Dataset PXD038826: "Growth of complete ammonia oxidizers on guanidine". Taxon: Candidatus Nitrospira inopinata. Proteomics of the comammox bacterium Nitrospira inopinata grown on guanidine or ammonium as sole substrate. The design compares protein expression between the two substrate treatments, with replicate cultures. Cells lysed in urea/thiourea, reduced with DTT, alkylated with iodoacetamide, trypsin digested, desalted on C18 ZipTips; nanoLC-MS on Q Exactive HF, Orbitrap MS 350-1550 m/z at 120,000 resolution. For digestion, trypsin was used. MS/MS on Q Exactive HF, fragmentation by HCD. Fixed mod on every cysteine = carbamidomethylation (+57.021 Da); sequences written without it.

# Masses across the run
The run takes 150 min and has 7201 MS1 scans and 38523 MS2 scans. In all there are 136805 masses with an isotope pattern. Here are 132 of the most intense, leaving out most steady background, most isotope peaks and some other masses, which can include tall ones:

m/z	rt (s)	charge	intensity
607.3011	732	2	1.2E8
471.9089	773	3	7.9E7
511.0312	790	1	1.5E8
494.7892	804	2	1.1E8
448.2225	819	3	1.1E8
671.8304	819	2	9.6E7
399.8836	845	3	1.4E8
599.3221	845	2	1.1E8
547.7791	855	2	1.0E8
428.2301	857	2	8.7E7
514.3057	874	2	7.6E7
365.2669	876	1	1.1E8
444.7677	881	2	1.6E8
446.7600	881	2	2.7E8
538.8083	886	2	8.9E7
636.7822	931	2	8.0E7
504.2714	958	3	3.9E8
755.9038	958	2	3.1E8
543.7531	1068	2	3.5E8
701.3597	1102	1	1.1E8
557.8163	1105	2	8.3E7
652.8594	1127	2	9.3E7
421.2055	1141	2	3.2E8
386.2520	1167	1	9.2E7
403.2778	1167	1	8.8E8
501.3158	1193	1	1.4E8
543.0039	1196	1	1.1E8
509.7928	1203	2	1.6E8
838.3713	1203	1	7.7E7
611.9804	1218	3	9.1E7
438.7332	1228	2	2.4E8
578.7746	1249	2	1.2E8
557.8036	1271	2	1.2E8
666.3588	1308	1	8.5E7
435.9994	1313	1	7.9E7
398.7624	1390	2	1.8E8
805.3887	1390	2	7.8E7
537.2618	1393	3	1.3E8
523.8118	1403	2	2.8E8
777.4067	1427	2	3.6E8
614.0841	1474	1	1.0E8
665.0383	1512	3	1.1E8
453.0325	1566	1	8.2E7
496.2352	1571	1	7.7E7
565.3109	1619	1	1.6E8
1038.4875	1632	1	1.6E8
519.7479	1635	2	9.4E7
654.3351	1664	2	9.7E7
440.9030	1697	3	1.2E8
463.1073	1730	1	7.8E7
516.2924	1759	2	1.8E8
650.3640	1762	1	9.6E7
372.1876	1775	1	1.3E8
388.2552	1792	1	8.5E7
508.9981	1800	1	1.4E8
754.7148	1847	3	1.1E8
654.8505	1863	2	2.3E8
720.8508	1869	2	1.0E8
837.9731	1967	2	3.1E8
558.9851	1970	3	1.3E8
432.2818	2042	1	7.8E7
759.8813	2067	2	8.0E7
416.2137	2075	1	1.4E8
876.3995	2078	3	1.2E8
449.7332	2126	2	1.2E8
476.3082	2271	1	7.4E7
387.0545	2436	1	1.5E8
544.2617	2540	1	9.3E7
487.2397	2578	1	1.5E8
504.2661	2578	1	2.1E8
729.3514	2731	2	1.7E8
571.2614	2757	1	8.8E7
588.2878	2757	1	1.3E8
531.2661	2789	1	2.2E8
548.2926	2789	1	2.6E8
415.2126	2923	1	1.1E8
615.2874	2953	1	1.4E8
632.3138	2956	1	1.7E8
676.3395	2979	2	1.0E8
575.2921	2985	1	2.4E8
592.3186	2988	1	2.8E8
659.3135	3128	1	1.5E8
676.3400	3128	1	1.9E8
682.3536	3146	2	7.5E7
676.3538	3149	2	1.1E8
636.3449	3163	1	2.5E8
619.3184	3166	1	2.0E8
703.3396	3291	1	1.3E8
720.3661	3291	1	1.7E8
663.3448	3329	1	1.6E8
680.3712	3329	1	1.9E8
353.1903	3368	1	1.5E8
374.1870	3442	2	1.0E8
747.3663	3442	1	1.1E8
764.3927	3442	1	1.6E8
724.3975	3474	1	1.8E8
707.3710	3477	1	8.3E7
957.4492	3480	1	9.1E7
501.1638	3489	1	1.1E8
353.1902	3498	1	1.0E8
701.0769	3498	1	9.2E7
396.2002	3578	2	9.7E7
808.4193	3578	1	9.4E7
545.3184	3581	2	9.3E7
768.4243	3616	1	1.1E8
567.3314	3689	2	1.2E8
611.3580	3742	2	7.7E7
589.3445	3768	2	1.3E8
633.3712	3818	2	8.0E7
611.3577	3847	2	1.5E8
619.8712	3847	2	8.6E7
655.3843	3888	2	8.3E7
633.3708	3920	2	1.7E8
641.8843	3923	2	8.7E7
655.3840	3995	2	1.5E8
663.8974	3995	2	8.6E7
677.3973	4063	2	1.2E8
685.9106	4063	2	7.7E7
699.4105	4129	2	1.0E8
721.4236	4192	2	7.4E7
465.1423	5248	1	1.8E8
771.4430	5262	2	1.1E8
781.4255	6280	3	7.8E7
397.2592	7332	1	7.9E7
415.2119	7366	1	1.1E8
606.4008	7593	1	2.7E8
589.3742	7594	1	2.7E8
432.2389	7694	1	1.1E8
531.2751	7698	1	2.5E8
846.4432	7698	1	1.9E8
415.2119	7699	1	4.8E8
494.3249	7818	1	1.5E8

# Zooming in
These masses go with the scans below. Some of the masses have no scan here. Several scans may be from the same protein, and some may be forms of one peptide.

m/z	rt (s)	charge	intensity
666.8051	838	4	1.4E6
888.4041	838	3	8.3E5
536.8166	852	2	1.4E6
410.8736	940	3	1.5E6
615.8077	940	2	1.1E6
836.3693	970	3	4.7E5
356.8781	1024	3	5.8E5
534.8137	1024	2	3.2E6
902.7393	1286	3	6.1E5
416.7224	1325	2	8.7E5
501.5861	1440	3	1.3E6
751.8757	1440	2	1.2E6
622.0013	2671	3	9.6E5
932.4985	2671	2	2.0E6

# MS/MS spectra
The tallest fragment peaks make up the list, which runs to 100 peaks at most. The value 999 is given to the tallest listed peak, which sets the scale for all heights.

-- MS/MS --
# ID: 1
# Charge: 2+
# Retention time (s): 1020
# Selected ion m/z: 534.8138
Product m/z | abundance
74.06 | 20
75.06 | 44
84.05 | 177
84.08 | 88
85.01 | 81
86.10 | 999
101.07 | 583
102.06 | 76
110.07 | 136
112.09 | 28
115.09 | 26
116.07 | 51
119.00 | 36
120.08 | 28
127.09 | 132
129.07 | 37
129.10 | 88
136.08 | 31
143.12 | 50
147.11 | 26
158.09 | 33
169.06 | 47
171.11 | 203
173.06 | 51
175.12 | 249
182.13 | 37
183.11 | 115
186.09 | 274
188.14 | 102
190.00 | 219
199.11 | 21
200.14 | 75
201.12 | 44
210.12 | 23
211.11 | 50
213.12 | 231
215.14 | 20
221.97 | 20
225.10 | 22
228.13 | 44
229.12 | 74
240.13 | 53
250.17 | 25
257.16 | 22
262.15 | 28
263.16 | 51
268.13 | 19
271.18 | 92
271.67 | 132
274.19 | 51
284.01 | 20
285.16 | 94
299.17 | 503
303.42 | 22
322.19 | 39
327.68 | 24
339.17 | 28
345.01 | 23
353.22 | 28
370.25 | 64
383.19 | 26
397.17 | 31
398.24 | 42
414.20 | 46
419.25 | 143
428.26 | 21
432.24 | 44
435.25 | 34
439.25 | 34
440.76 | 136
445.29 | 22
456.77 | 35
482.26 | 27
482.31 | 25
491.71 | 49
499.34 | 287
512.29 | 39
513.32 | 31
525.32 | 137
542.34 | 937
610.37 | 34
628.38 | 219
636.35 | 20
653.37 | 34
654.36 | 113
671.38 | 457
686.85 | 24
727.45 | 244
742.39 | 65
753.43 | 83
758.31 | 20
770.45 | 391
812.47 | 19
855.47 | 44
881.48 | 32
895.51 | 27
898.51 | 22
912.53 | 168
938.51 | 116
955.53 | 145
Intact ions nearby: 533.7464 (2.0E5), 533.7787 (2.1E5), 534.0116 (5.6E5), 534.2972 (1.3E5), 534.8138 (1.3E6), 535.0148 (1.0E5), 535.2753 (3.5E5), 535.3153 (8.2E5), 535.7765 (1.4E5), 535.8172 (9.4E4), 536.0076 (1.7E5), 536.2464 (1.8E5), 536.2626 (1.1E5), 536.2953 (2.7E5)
Peak annotations: 175.12: y1 +R; 274.19: y2 +V; 445.29: y3 +K[+43.0058]; 542.34: y4 +P; 271.67: y4^2; 671.38: y5 +E; 770.45: y6 +V; 898.51: y7 +Q; 955.53: y8 +G; 171.11: b2 +IG; 299.17: b3 +Q; 398.24: b4 +V; 158.09: y1-NH3; 257.16: y2-NH3; 428.26: y3-NH3; 525.32: y4-NH3; 263.16: y4-NH3^2; 653.37: y5-H2O; 654.36: y5-NH3; 327.68: y5-NH3^2; 753.43: y6-NH3; 881.48: y7-NH3; 440.76: y7-H2O^2; 938.51: y8-NH3; 143.12: a2; 271.18: a3; 370.25: a4; 186.09: internal GQ; 200.14: internal QV-CO; 201.12: internal VE-CO; 211.11: internal VE-H2O; 228.13: internal QV; 229.12: internal VE; 285.16: internal GQV; 414.20: internal GQVE; 84.05: immonium E-H2O; 86.10: immonium L/I; 101.07: immonium Q; 102.06: immonium E; 112.09: immonium R-NH3
Sequence: IGQVEPK[+43.0058]VR (highly likely, 90%)
From: Glutamyl-tRNA(Gln) amidotransferase subunit A (gatA, A0A0S4KVY0, Candidatus Nitrospira)

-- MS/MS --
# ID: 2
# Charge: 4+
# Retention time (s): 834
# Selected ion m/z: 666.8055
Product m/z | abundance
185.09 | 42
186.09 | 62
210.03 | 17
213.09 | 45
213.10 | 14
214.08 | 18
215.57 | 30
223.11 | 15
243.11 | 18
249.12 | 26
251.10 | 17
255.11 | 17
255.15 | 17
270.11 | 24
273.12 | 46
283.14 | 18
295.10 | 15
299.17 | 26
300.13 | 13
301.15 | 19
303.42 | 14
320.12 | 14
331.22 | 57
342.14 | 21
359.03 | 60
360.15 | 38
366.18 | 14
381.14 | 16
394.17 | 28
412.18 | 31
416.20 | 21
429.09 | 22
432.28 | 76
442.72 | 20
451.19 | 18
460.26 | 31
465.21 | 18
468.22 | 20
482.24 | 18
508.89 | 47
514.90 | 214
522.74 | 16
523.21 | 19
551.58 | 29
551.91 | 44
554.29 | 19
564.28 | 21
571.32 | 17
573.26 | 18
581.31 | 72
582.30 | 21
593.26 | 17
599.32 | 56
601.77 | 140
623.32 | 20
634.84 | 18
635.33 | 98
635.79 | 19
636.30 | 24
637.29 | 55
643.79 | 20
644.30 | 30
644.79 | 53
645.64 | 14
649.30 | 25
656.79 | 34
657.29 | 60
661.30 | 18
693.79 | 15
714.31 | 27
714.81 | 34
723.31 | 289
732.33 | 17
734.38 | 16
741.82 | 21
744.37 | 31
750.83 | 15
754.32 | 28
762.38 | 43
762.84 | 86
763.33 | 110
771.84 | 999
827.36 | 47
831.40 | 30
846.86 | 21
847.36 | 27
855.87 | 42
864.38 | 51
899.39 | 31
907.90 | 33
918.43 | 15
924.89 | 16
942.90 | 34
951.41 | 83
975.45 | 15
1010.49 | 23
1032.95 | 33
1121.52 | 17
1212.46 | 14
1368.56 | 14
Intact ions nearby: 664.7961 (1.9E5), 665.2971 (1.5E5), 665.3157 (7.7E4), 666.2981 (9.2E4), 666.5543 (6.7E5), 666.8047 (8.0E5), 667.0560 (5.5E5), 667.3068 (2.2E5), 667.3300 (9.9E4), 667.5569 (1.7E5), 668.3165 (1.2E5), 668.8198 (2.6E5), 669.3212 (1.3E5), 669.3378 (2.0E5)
Peak annotations: 331.22: y2 +RR; 460.26: y3 +E; 442.72: y7^2; 522.74: y8^2 +C; 573.26: y9^2 +T; 601.77: y10^2 +G; 637.29: y11^2 +A; 723.31: y13^2 +DG; 771.84: y14^2 +P; 514.90: y14^3; 864.38: y16^2 +GQ; 907.90: y17^2 +S; 951.41: y18^2 +S; 1032.95: y19^2 +Y; 299.17: b3 +IGQ; 599.32: b7; 762.38: b8 +Y; 1121.52: b12; 593.26: y10-NH3^2; 656.79: y12-H2O^2; 657.29: y12-NH3^2; 714.31: y13-H2O^2; 714.81: y13-NH3^2; 762.84: y14-H2O^2; 763.33: y14-NH3^2; 827.36: y15-NH3^2; 855.87: y16-NH3^2; 899.39: y17-NH3^2; 942.90: y18-NH3^2; 482.24: b6-H2O; 581.31: b7-H2O; 744.37: b8-H2O; 831.40: b9-H2O; 918.43: b10-H2O; 975.45: b11-H2O; 571.32: a7; 734.38: a8; 185.09: internal PD-CO; 186.09: internal GQ; 213.09: internal PD; 223.11: internal YS-CO; 243.11: internal GQG; 251.10: internal YS; 255.11: internal SGQ-H2O; 270.11: internal PDG; 273.12: internal SGQ; 283.14: internal GQP; 300.13: internal GQGG; 301.15: internal GGSV; 360.15: internal SSGQ
Sequence: IGQGGSVYSSGQPDGAGTCHGTEERR isolated at M+1 (almost certain, 99%)
From: Uncharacterized protein (NITINOP_1433, A0A0S4KT95, Candidatus Nitrospira)

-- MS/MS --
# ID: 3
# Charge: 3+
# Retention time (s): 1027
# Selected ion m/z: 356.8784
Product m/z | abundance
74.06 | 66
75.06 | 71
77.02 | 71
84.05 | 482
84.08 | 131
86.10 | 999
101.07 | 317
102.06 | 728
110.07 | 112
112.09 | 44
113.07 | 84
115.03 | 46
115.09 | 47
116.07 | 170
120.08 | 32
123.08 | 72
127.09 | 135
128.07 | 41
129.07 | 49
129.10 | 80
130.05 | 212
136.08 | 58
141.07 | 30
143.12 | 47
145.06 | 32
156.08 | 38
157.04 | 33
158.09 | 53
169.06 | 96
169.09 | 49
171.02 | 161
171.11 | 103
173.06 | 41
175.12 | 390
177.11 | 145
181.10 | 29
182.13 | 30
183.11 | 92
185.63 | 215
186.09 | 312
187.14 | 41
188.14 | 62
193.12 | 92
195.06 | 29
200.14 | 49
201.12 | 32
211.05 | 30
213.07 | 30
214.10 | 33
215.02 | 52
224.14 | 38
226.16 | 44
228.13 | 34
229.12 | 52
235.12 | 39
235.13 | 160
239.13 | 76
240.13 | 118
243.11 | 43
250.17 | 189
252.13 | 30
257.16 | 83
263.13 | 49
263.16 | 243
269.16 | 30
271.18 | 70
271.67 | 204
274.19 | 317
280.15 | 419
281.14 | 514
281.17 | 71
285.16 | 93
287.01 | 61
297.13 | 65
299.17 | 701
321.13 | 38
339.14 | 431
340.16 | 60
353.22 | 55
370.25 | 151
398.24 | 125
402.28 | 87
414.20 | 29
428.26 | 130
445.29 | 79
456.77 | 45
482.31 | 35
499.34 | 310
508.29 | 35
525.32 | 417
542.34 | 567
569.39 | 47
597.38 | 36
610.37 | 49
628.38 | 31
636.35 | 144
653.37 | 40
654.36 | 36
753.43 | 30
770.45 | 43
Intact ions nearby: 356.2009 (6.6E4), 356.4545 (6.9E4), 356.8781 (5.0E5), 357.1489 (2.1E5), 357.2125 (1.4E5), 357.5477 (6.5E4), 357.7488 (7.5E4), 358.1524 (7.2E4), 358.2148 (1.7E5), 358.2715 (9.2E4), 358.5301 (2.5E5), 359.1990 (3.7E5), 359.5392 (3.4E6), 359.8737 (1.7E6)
The same neutral mass as scan 1, at another charge and at about the same time. The peaks in common include that scan's b3, b4, y1, y2, y3, y4, y4^2 and y6.
Peak annotations: 175.12: y1 +R; 274.19: y2 +V; 445.29: y3 +K[+43.0058]; 542.34: y4 +P; 271.67: y4^2; 770.45: y6 +VE; 171.11: b2 +IG; 299.17: b3 +Q; 398.24: b4 +V; 158.09: y1-NH3; 257.16: y2-NH3; 428.26: y3-NH3; 525.32: y4-NH3; 263.16: y4-NH3^2; 653.37: y5-H2O; 654.36: y5-NH3; 753.43: y6-NH3; 143.12: a2; 271.18: a3; 370.25: a4; 285.16: internal GQV; 414.20: internal GQVE; 84.05: immonium E-H2O; 86.10: immonium L/I; 101.07: immonium Q; 102.06: immonium E; 112.09: immonium R-NH3
Sequence: IGQVEPK[+43.0058]VR (highly likely, 90%)
From: Glutamyl-tRNA(Gln) amidotransferase subunit A (gatA, A0A0S4KVY0, Candidatus Nitrospira)

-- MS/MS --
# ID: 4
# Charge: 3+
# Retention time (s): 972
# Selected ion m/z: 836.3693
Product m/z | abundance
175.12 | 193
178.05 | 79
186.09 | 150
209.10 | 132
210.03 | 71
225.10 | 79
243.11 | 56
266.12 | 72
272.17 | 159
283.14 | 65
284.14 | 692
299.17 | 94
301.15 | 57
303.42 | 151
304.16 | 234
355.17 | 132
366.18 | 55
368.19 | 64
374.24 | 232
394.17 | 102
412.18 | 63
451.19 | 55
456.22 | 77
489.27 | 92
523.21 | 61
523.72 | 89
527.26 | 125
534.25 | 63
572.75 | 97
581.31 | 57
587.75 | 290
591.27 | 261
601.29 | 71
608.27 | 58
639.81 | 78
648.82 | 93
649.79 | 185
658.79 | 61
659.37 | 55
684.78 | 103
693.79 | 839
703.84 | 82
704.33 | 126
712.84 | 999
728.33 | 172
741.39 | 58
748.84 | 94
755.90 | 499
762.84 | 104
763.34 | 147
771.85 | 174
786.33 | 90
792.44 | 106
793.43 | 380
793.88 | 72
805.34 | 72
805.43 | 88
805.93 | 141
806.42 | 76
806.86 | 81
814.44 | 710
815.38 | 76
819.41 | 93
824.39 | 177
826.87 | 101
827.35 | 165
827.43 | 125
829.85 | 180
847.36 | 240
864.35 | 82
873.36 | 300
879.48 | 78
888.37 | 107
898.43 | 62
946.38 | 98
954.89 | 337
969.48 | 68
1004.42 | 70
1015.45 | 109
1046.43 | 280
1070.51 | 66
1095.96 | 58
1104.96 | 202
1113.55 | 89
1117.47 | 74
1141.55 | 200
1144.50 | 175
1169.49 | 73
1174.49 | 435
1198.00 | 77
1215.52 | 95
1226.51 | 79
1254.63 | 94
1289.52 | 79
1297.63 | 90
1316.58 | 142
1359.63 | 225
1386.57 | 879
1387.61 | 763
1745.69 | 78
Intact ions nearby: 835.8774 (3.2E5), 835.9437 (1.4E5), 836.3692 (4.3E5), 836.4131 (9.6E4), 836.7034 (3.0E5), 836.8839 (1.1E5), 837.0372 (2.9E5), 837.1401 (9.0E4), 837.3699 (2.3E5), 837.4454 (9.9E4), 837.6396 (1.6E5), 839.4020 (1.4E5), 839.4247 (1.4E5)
Peak annotations: 175.12: y1 +R; 304.16: y2 +E; 534.25: y4 +TE; 591.27: y5 +G; 728.33: y6 +H; 888.37: y7 +C; 1046.43: y9 +GT; 523.72: y9^2; 1117.47: y10 +A; 1174.49: y11 +G; 587.75: y11^2; 1289.52: y12 +D; 1386.57: y13 +P; 693.79: y13^2; 786.33: y15^2 +GQ; 829.85: y16^2 +S; 873.36: y17^2 +S; 954.89: y18^2 +Y; 1004.42: y19^2 +V; 1104.96: y22^2 +GGS; 299.17: b3 +IGQ; 684.78: y13-H2O^2; 864.35: y17-H2O^2; 946.38: y18-NH3^2; 1095.96: y22-H2O^2; 581.31: b7-H2O; 1316.58: b14-NH3; 186.09: internal GAG; 243.11: internal GQG; 283.14: internal GQP; 301.15: internal GGSV
Sequence: IGQGGSVYSSGQPDGAGTCHGTEER (almost certain, 99%)
From: Uncharacterized protein (NITINOP_1433, A0A0S4KT95, Candidatus Nitrospira)

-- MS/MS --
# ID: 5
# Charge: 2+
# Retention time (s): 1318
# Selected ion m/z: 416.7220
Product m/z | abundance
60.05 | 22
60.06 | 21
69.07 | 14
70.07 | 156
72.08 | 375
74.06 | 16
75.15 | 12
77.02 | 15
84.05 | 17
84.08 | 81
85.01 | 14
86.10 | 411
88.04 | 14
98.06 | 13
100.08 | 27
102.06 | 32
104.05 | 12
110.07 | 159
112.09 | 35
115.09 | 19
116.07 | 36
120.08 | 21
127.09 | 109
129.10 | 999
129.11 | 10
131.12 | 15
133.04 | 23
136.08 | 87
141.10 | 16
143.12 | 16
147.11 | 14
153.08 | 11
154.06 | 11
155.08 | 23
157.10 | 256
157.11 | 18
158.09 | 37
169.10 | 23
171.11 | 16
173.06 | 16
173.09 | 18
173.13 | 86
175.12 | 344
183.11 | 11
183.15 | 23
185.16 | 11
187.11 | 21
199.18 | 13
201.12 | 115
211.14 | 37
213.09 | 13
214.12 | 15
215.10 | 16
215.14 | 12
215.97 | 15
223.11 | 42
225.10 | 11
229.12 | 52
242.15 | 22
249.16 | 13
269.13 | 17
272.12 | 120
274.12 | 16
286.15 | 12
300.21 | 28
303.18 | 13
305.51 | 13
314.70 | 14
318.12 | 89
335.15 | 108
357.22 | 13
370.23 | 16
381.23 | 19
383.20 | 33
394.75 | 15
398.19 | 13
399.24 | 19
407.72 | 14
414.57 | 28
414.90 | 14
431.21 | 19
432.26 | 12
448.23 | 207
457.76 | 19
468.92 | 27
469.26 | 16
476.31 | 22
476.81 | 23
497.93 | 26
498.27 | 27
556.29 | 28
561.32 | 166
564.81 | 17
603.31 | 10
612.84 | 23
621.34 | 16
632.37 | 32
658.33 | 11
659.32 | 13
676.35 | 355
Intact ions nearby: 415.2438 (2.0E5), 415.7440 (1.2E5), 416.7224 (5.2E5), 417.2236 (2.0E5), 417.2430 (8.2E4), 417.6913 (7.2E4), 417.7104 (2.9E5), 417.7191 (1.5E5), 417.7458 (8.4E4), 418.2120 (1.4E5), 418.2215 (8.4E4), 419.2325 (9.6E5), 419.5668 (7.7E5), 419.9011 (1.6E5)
Peak annotations: 175.12: y1 +R; 335.15: y2 +C; 448.23: y3 +I; 561.32: y4 +L; 676.35: y5 +D; 157.10: b2 +GV; 272.12: b3 +D; 157.11: y1-H2O; 158.09: y1-NH3; 318.12: y2-NH3; 431.21: y3-NH3; 659.32: y5-NH3; 129.10: a2; 407.72: precursor-H2O^2; 187.11: internal VD-CO; 201.12: internal DL-CO; 215.10: internal VD; 229.12: internal DL; 274.12: internal IC; 72.08: immonium V; 86.10: immonium L/I; 88.04: immonium D; 112.09: immonium R-NH3; 129.11: immonium R; 133.04: immonium C(cam)
Sequence: GVDLICR (almost certain, 99%)
From: Methyltransferase type 11 domain-containing protein (NITINOP_2429, A0A0S4KVK0, Candidatus Nitrospira)

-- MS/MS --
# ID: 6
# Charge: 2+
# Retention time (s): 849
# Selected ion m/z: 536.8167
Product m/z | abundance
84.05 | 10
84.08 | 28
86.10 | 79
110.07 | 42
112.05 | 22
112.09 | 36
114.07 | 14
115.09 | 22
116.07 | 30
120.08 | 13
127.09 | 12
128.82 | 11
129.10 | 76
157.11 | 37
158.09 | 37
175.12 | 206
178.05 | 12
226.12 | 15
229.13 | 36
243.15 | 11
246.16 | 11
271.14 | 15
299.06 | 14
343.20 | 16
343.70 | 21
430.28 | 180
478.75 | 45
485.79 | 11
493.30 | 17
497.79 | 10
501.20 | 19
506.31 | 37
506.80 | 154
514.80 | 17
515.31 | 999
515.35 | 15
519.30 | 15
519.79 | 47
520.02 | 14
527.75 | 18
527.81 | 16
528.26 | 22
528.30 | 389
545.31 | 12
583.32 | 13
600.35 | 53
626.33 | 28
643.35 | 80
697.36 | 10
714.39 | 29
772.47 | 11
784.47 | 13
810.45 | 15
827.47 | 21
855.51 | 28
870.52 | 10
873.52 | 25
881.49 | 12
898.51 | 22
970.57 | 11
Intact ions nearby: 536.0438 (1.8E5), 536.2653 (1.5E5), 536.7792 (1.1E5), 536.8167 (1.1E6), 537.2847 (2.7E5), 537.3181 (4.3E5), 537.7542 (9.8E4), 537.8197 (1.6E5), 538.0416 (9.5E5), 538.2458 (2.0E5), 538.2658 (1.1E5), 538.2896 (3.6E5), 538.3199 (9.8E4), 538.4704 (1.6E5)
Peak annotations: 175.12: y1 +R; 246.16: y2 +A; 430.28: y4 +AL; 545.31: y5 +D; 772.47: y7 +KV; 873.52: y8 +T; 643.35: b5; 714.39: b6 +A; 827.47: b7 +L; 898.51: b8 +A; 157.11: y1-H2O; 158.09: y1-NH3; 229.13: y2-NH3; 855.51: y8-H2O; 626.33: b5-NH3; 697.36: b6-NH3; 810.45: b7-NH3; 881.49: b8-NH3; 870.52: a8; 527.81: precursor-H2O^2; 528.30: precursor-NH3^2; 343.20: internal KVD; 84.08: immonium K-NH3; 86.10: immonium L/I; 112.09: immonium R-NH3
Sequence: [+43.0058]-RTKVDALAR (more likely than not, 80%)
From: Uncharacterized protein (NITINOP_1433, A0A0S4KT95, Candidatus Nitrospira), if the peptide is right

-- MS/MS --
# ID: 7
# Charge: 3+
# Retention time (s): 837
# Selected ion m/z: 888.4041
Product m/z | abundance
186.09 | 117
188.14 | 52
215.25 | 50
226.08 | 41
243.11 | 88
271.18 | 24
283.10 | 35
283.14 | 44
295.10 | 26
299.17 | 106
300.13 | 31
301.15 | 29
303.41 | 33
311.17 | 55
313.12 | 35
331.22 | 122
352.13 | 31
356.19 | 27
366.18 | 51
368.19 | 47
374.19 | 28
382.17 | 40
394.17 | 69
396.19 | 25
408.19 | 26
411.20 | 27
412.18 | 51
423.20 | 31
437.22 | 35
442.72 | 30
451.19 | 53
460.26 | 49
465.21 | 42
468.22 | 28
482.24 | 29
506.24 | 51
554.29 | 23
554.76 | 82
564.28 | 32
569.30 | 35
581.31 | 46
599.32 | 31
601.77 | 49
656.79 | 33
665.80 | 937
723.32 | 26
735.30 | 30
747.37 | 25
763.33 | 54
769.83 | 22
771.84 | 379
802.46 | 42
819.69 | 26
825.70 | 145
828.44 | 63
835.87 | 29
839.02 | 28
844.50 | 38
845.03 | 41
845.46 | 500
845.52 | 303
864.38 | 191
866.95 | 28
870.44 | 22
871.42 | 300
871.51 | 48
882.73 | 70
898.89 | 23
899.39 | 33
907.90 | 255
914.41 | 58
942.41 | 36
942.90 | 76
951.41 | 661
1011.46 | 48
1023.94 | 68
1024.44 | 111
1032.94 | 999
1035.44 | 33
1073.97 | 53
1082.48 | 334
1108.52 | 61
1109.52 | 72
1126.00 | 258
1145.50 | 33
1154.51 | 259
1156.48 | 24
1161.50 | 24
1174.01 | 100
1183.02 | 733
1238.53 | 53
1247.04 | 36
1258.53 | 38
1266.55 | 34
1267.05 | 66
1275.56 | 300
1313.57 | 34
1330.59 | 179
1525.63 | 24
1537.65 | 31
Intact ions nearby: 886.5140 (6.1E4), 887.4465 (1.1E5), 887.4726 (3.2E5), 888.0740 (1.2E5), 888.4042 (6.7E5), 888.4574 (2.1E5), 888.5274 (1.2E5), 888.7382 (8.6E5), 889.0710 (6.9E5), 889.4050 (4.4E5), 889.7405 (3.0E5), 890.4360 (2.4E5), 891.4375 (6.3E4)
Against scan 4, the neutral mass is about 156.10 Da heavier. Shared peaks include that scan's b3. Moved by the same mass, divided by the ion's charge: that scan's y1 to 331.22 (y2 here), y2 to 460.26 (y3 here), y5 to 747.37 (y6 here), y9^2 to 601.77 (y10^2 here), y11 to 1330.59 (y12 here).
Peak annotations: 331.22: y2 +RR; 460.26: y3 +E; 747.37: y6 +GTE; 374.19: y6^2; 442.72: y7^2 +H; 601.77: y10^2 +GTC; 1330.59: y12 +GA; 665.80: y12^2; 723.32: y13^2 +D; 771.84: y14^2 +P; 835.87: y15^2 +Q; 864.38: y16^2 +G; 907.90: y17^2 +S; 951.41: y18^2 +S; 1032.94: y19^2 +Y; 1082.48: y20^2 +V; 1126.00: y21^2 +S; 1154.51: y22^2 +G; 1183.02: y23^2 +G; 1247.04: y24^2 +Q; 1275.56: y25^2 +G; 299.17: b3 +IGQ; 356.19: b4 +G; 599.32: b7 +GSV; 1313.57: y12-NH3; 656.79: y12-H2O^2; 763.33: y14-NH3^2; 898.89: y17-H2O^2; 899.39: y17-NH3^2; 942.41: y18-H2O^2; 942.90: y18-NH3^2; 1023.94: y19-H2O^2; 1024.44: y19-NH3^2; 1073.97: y20-NH3^2; 1174.01: y23-H2O^2; 1238.53: y24-NH3^2; 1266.55: y25-H2O^2; 1267.05: y25-NH3^2; 396.19: b5-NH3; 482.24: b6-H2O; 581.31: b7-H2O; 271.18: a3; 882.73: precursor-NH3^3; 186.09: internal GQ; 243.11: internal GQG; 283.14: internal GQP; 300.13: internal GQGG; 301.15: internal GGSV
Sequence: IGQGGSVYSSGQPDGAGTCHGTEERR (almost certain, 99%)
From: Uncharacterized protein (NITINOP_1433, A0A0S4KT95, Candidatus Nitrospira)

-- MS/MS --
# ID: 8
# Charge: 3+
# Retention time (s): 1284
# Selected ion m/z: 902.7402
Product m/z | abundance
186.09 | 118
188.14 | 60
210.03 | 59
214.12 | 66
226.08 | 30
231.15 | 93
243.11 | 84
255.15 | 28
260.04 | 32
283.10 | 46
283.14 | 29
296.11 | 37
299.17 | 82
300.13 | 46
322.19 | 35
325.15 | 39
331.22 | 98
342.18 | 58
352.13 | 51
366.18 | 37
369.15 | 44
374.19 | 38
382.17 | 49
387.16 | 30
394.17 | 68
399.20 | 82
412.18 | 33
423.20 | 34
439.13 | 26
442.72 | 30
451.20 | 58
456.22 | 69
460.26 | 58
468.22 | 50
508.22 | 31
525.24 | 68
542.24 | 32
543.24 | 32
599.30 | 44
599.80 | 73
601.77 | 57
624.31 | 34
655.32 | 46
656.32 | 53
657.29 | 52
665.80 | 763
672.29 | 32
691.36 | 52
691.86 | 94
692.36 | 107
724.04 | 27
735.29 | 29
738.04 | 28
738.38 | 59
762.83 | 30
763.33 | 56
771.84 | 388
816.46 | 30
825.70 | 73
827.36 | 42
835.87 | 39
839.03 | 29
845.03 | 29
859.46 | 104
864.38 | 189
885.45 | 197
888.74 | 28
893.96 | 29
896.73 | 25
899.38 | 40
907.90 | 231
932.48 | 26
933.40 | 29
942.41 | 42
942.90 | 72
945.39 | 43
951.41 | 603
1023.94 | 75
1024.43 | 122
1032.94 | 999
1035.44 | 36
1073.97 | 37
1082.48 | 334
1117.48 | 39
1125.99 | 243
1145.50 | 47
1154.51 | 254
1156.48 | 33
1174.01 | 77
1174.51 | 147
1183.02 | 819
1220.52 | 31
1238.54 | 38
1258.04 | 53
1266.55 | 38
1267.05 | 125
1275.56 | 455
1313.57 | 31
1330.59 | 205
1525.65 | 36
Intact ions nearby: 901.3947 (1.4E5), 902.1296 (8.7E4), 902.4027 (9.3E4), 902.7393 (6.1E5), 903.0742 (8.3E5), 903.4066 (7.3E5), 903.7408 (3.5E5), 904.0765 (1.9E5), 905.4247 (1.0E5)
Compared with scan 7, this peptide measures about 43.01 Da heavier. The peaks in common include scan 7's y17^2, y18^2, y19^2, y20^2, y21^2, y22^2, y23^2 and y25^2. Moved by the same mass: scan 7's b3 to 342.18, b4 to 399.20.
Peak annotations: 331.22: y2 +RR; 460.26: y3 +E; 374.19: y6^2 +GTE; 442.72: y7^2 +H; 601.77: y10^2 +GTC; 1330.59: y12 +GA; 665.80: y12^2; 771.84: y14^2 +PD; 835.87: y15^2 +Q; 864.38: y16^2 +G; 907.90: y17^2 +S; 951.41: y18^2 +S; 1032.94: y19^2 +Y; 1082.48: y20^2 +V; 1125.99: y21^2 +S; 1154.51: y22^2 +G; 1183.02: y23^2 +G; 1275.56: y25^2 +GQ; 214.12: b2 +[+43.0058]-IG; 342.18: b3 +Q; 399.20: b4 +G; 456.22: b5 +G; 1266.55: b25^2; 1313.57: y12-NH3; 657.29: y12-NH3^2; 1525.65: y14-NH3; 762.83: y14-H2O^2; 763.33: y14-NH3^2; 827.36: y15-NH3^2; 899.38: y17-NH3^2; 942.41: y18-H2O^2; 942.90: y18-NH3^2; 1023.94: y19-H2O^2; 1024.43: y19-NH3^2; 1073.97: y20-NH3^2; 1117.48: y21-NH3^2; 1174.01: y23-H2O^2; 1174.51: y23-NH3^2; 1238.54: y24-NH3^2; 1267.05: y25-NH3^2; 325.15: b3-NH3; 382.17: b4-NH3; 525.24: b6-H2O; 624.31: b7-H2O; 1258.04: b25-NH3^2; 896.73: precursor-H2O^3; 186.09: internal GQ; 243.11: internal GQG; 283.14: internal GQP; 300.13: internal GQGG
Sequence: [+43.0058]-IGQGGSVYSSGQPDGAGTCHGTEERR (highly likely, 85%)
From: Uncharacterized protein (NITINOP_1433, A0A0S4KT95, Candidatus Nitrospira)

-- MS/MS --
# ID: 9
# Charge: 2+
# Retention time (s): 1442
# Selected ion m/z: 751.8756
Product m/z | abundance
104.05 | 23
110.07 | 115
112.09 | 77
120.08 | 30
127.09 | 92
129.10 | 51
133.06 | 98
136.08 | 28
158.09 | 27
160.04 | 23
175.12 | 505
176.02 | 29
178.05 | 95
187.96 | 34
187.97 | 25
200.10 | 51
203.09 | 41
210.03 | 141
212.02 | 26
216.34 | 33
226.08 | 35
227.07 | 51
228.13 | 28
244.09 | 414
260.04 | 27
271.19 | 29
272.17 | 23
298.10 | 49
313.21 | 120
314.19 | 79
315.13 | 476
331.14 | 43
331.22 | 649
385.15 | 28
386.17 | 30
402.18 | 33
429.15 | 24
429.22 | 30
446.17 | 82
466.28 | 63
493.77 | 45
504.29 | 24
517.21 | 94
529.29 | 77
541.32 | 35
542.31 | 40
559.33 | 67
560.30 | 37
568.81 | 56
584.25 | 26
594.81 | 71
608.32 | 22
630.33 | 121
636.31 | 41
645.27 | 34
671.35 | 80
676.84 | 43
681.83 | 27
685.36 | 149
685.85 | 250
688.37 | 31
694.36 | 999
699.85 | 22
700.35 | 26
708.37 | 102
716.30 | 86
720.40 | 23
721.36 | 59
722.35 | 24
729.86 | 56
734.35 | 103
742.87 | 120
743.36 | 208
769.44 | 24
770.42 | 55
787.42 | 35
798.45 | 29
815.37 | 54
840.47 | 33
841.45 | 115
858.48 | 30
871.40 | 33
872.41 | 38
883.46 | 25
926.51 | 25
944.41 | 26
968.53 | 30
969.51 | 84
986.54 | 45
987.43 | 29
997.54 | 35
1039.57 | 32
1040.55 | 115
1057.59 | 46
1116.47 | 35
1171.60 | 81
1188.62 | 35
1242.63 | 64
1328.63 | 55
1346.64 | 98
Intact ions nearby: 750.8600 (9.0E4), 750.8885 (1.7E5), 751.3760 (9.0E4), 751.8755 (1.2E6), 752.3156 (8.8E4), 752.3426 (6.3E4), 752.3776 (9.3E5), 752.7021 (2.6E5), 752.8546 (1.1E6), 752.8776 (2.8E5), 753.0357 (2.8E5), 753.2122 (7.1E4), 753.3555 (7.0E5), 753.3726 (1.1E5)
Peak annotations: 175.12: y1 +R; 331.22: y2 +R; 559.33: y4 +LD; 688.37: y5 +E; 858.48: y7 +AV; 986.54: y8 +Q; 493.77: y8^2; 529.29: y9^2 +A; 1188.62: y10 +M; 594.81: y10^2; 630.33: y11^2 +A; 694.36: y12^2 +Q; 244.09: b2 +DQ; 315.13: b3 +A; 446.17: b4 +M; 517.21: b5 +A; 645.27: b6 +Q; 716.30: b7 +A; 815.37: b8 +V; 944.41: b9 +E; 1328.63: b12 +LDR; 158.09: y1-NH3; 313.21: y2-H2O; 314.19: y2-NH3; 429.22: y3-NH3; 541.32: y4-H2O; 542.31: y4-NH3; 671.35: y5-NH3; 769.44: y6-H2O; 770.42: y6-NH3; 840.47: y7-H2O; 841.45: y7-NH3; 968.53: y8-H2O; 969.51: y8-NH3; 1039.57: y9-H2O; 1040.55: y9-NH3; 1171.60: y10-NH3; 1242.63: y11-NH3; 685.36: y12-H2O^2; 685.85: y12-NH3^2; 226.08: b2-H2O; 227.07: b2-NH3; 298.10: b3-NH3; 429.15: b4-NH3; 742.87: precursor-H2O^2; 743.36: precursor-NH3^2; 200.10: internal QA; 203.09: internal AM; 331.14: internal QAM; 402.18: internal QAMA; 104.05: immonium M; 112.09: immonium R-NH3
Sequence: DQAMAQAVELDRR (almost certain, 99%)
From: Glutamyl-tRNA(Gln) amidotransferase subunit A (gatA, A0A0S4KVY0, Candidatus Nitrospira)

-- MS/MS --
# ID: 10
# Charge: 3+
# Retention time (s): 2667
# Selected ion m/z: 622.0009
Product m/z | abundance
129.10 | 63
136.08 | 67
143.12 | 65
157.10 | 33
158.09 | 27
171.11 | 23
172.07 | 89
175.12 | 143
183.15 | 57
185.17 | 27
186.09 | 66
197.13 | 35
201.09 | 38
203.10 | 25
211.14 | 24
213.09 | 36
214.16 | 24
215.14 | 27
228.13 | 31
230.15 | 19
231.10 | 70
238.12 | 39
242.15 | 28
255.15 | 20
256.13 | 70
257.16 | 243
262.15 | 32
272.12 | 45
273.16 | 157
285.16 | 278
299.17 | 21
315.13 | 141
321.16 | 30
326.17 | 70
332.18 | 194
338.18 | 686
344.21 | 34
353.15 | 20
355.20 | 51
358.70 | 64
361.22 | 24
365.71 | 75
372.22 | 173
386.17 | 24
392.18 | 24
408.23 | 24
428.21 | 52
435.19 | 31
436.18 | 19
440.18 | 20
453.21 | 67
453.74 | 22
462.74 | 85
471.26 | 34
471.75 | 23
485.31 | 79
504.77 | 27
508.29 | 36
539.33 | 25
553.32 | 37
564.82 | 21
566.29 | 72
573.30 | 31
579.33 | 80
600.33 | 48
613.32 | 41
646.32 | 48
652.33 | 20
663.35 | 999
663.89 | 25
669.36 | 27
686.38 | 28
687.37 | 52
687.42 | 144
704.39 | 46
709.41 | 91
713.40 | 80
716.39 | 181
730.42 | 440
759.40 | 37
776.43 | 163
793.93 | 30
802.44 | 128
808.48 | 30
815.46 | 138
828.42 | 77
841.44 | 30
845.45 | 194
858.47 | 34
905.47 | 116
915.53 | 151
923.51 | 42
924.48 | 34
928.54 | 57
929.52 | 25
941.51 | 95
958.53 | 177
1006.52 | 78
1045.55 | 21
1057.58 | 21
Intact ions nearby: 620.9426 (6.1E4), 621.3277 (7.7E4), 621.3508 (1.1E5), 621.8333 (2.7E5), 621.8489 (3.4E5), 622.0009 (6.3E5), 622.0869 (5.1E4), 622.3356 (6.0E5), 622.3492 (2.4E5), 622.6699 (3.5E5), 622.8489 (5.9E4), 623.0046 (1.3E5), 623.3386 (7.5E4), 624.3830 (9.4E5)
Peak annotations: 175.12: y1 +R; 508.29: y4 +YGL; 579.33: y5 +A; 716.39: y6 +H; 358.70: y6^2; 815.46: y7 +V; 408.23: y7^2; 928.54: y8 +I; 1057.58: y9 +E; 564.82: y10^2 +A; 600.33: y11^2 +A; 158.09: y1-NH3; 136.08: immonium Y
Sequence: FAAGEVSAAEIVHAYGLR isolated at M+3 (highly likely, 90%)
From: Glutamyl-tRNA(Gln) amidotransferase subunit A (gatA, A0A0S4KVY0, Candidatus Nitrospira)

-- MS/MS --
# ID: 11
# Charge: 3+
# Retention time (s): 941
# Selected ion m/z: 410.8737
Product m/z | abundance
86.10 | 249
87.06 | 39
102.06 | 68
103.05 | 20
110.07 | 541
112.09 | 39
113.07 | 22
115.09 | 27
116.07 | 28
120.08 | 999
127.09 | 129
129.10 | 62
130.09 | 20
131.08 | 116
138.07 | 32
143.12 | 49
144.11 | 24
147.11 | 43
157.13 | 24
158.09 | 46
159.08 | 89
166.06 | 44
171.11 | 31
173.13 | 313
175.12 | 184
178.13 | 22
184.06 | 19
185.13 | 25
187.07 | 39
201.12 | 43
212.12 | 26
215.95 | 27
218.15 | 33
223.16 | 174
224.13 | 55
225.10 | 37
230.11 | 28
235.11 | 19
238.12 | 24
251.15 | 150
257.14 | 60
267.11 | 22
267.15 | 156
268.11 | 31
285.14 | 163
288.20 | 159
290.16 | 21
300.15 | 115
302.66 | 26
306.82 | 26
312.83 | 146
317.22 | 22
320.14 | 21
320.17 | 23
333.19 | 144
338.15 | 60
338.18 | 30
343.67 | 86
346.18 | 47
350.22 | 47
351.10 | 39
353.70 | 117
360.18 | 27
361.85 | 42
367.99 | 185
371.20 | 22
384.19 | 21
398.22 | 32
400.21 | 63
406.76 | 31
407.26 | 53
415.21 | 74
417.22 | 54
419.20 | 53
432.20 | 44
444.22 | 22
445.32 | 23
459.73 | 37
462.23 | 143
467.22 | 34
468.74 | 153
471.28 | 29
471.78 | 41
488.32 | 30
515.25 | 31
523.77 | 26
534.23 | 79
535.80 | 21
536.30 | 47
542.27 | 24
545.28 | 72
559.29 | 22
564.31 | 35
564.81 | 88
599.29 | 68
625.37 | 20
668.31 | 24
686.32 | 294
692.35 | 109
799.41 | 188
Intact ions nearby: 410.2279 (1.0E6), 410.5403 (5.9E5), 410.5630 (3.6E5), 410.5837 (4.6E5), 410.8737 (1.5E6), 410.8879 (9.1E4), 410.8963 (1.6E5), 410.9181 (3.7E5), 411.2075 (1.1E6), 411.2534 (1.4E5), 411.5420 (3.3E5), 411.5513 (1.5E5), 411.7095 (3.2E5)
Peak annotations: 175.12: y1 +R; 333.19: y3 +SA; 462.23: y4 +E; 599.29: y5 +H; 300.15: y5^2; 686.32: y6 +S; 343.67: y6^2; 799.41: y7 +L; 400.21: y7^2; 468.74: y8^2 +H; 312.83: y8^3; 542.27: y9^2 +F; 361.85: y9^3; 432.20: b3 +FFH; 158.09: y1-NH3; 444.22: y4-H2O; 668.31: y6-H2O; 459.73: y8-H2O^2; 267.15: a2; 131.08: internal SA-CO; 159.08: internal SA; 173.13: internal LS-CO; 201.12: internal LS; 223.16: internal HL-CO; 225.10: internal SH; 251.15: internal HL; 257.14: internal FH-CO; 267.11: internal HE; 285.14: internal FH; 320.17: internal HLS-H2O; 338.18: internal HLS; 398.22: internal FHL; 467.22: internal LSHE; 86.10: immonium L/I; 102.06: immonium E; 110.07: immonium H; 112.09: immonium R-NH3; 120.08: immonium F
Sequence: FFHLSHESAR (almost certain, 99%)
From: Phage holin family protein (NITINOP_0342, A0A0S4KSG0, Candidatus Nitrospira)

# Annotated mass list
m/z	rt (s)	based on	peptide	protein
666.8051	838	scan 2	IGQGGSVYSSGQPDGAGTCHGTEERR isolated at M+1	Uncharacterized protein (A0A0S4KT95)
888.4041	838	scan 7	IGQGGSVYSSGQPDGAGTCHGTEERR	Uncharacterized protein (A0A0S4KT95)
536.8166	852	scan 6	[+43.0058]-RTKVDALAR (uncertain)	Uncharacterized protein (A0A0S4KT95), if the peptide is right
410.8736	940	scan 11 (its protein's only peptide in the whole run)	FFHLSHESAR	Phage holin family protein (A0A0S4KSG0) (rests on one peptide)
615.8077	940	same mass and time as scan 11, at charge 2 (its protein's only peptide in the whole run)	FFHLSHESAR	Phage holin family protein (A0A0S4KSG0) (rests on one peptide)
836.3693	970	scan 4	IGQGGSVYSSGQPDGAGTCHGTEER	Uncharacterized protein (A0A0S4KT95)
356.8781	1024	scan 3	IGQVEPK[+43.0058]VR	gatA
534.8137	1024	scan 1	IGQVEPK[+43.0058]VR	gatA
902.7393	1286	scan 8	[+43.0058]-IGQGGSVYSSGQPDGAGTCHGTEERR	Uncharacterized protein (A0A0S4KT95)
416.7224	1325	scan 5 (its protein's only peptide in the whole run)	GVDLICR	Methyltransferase type 11 domain-containing protein (A0A0S4KVK0) (rests on one peptide)
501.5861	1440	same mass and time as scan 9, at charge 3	DQAMAQAVELDRR	gatA
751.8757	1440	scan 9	DQAMAQAVELDRR	gatA
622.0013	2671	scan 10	FAAGEVSAAEIVHAYGLR isolated at M+3	gatA
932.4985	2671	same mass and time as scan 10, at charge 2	FAAGEVSAAEIVHAYGLR isolated at M+3	gatA

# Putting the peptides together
- Scans 1, 3, 9 and 10: 3 peptides of Glutamyl-tRNA(Gln) amidotransferase subunit A (gatA, A0A0S4KVY0, Candidatus Nitrospira). These scans cover residues 15-41 and 49-61 of its 488 residues.
- Scans 2, 4, 7 and 8: 2 peptides of Uncharacterized protein (NITINOP_1433, A0A0S4KT95, Candidatus Nitrospira). These scans cover residues 39-64 of its 114 residues. Scan 6 may belong here too.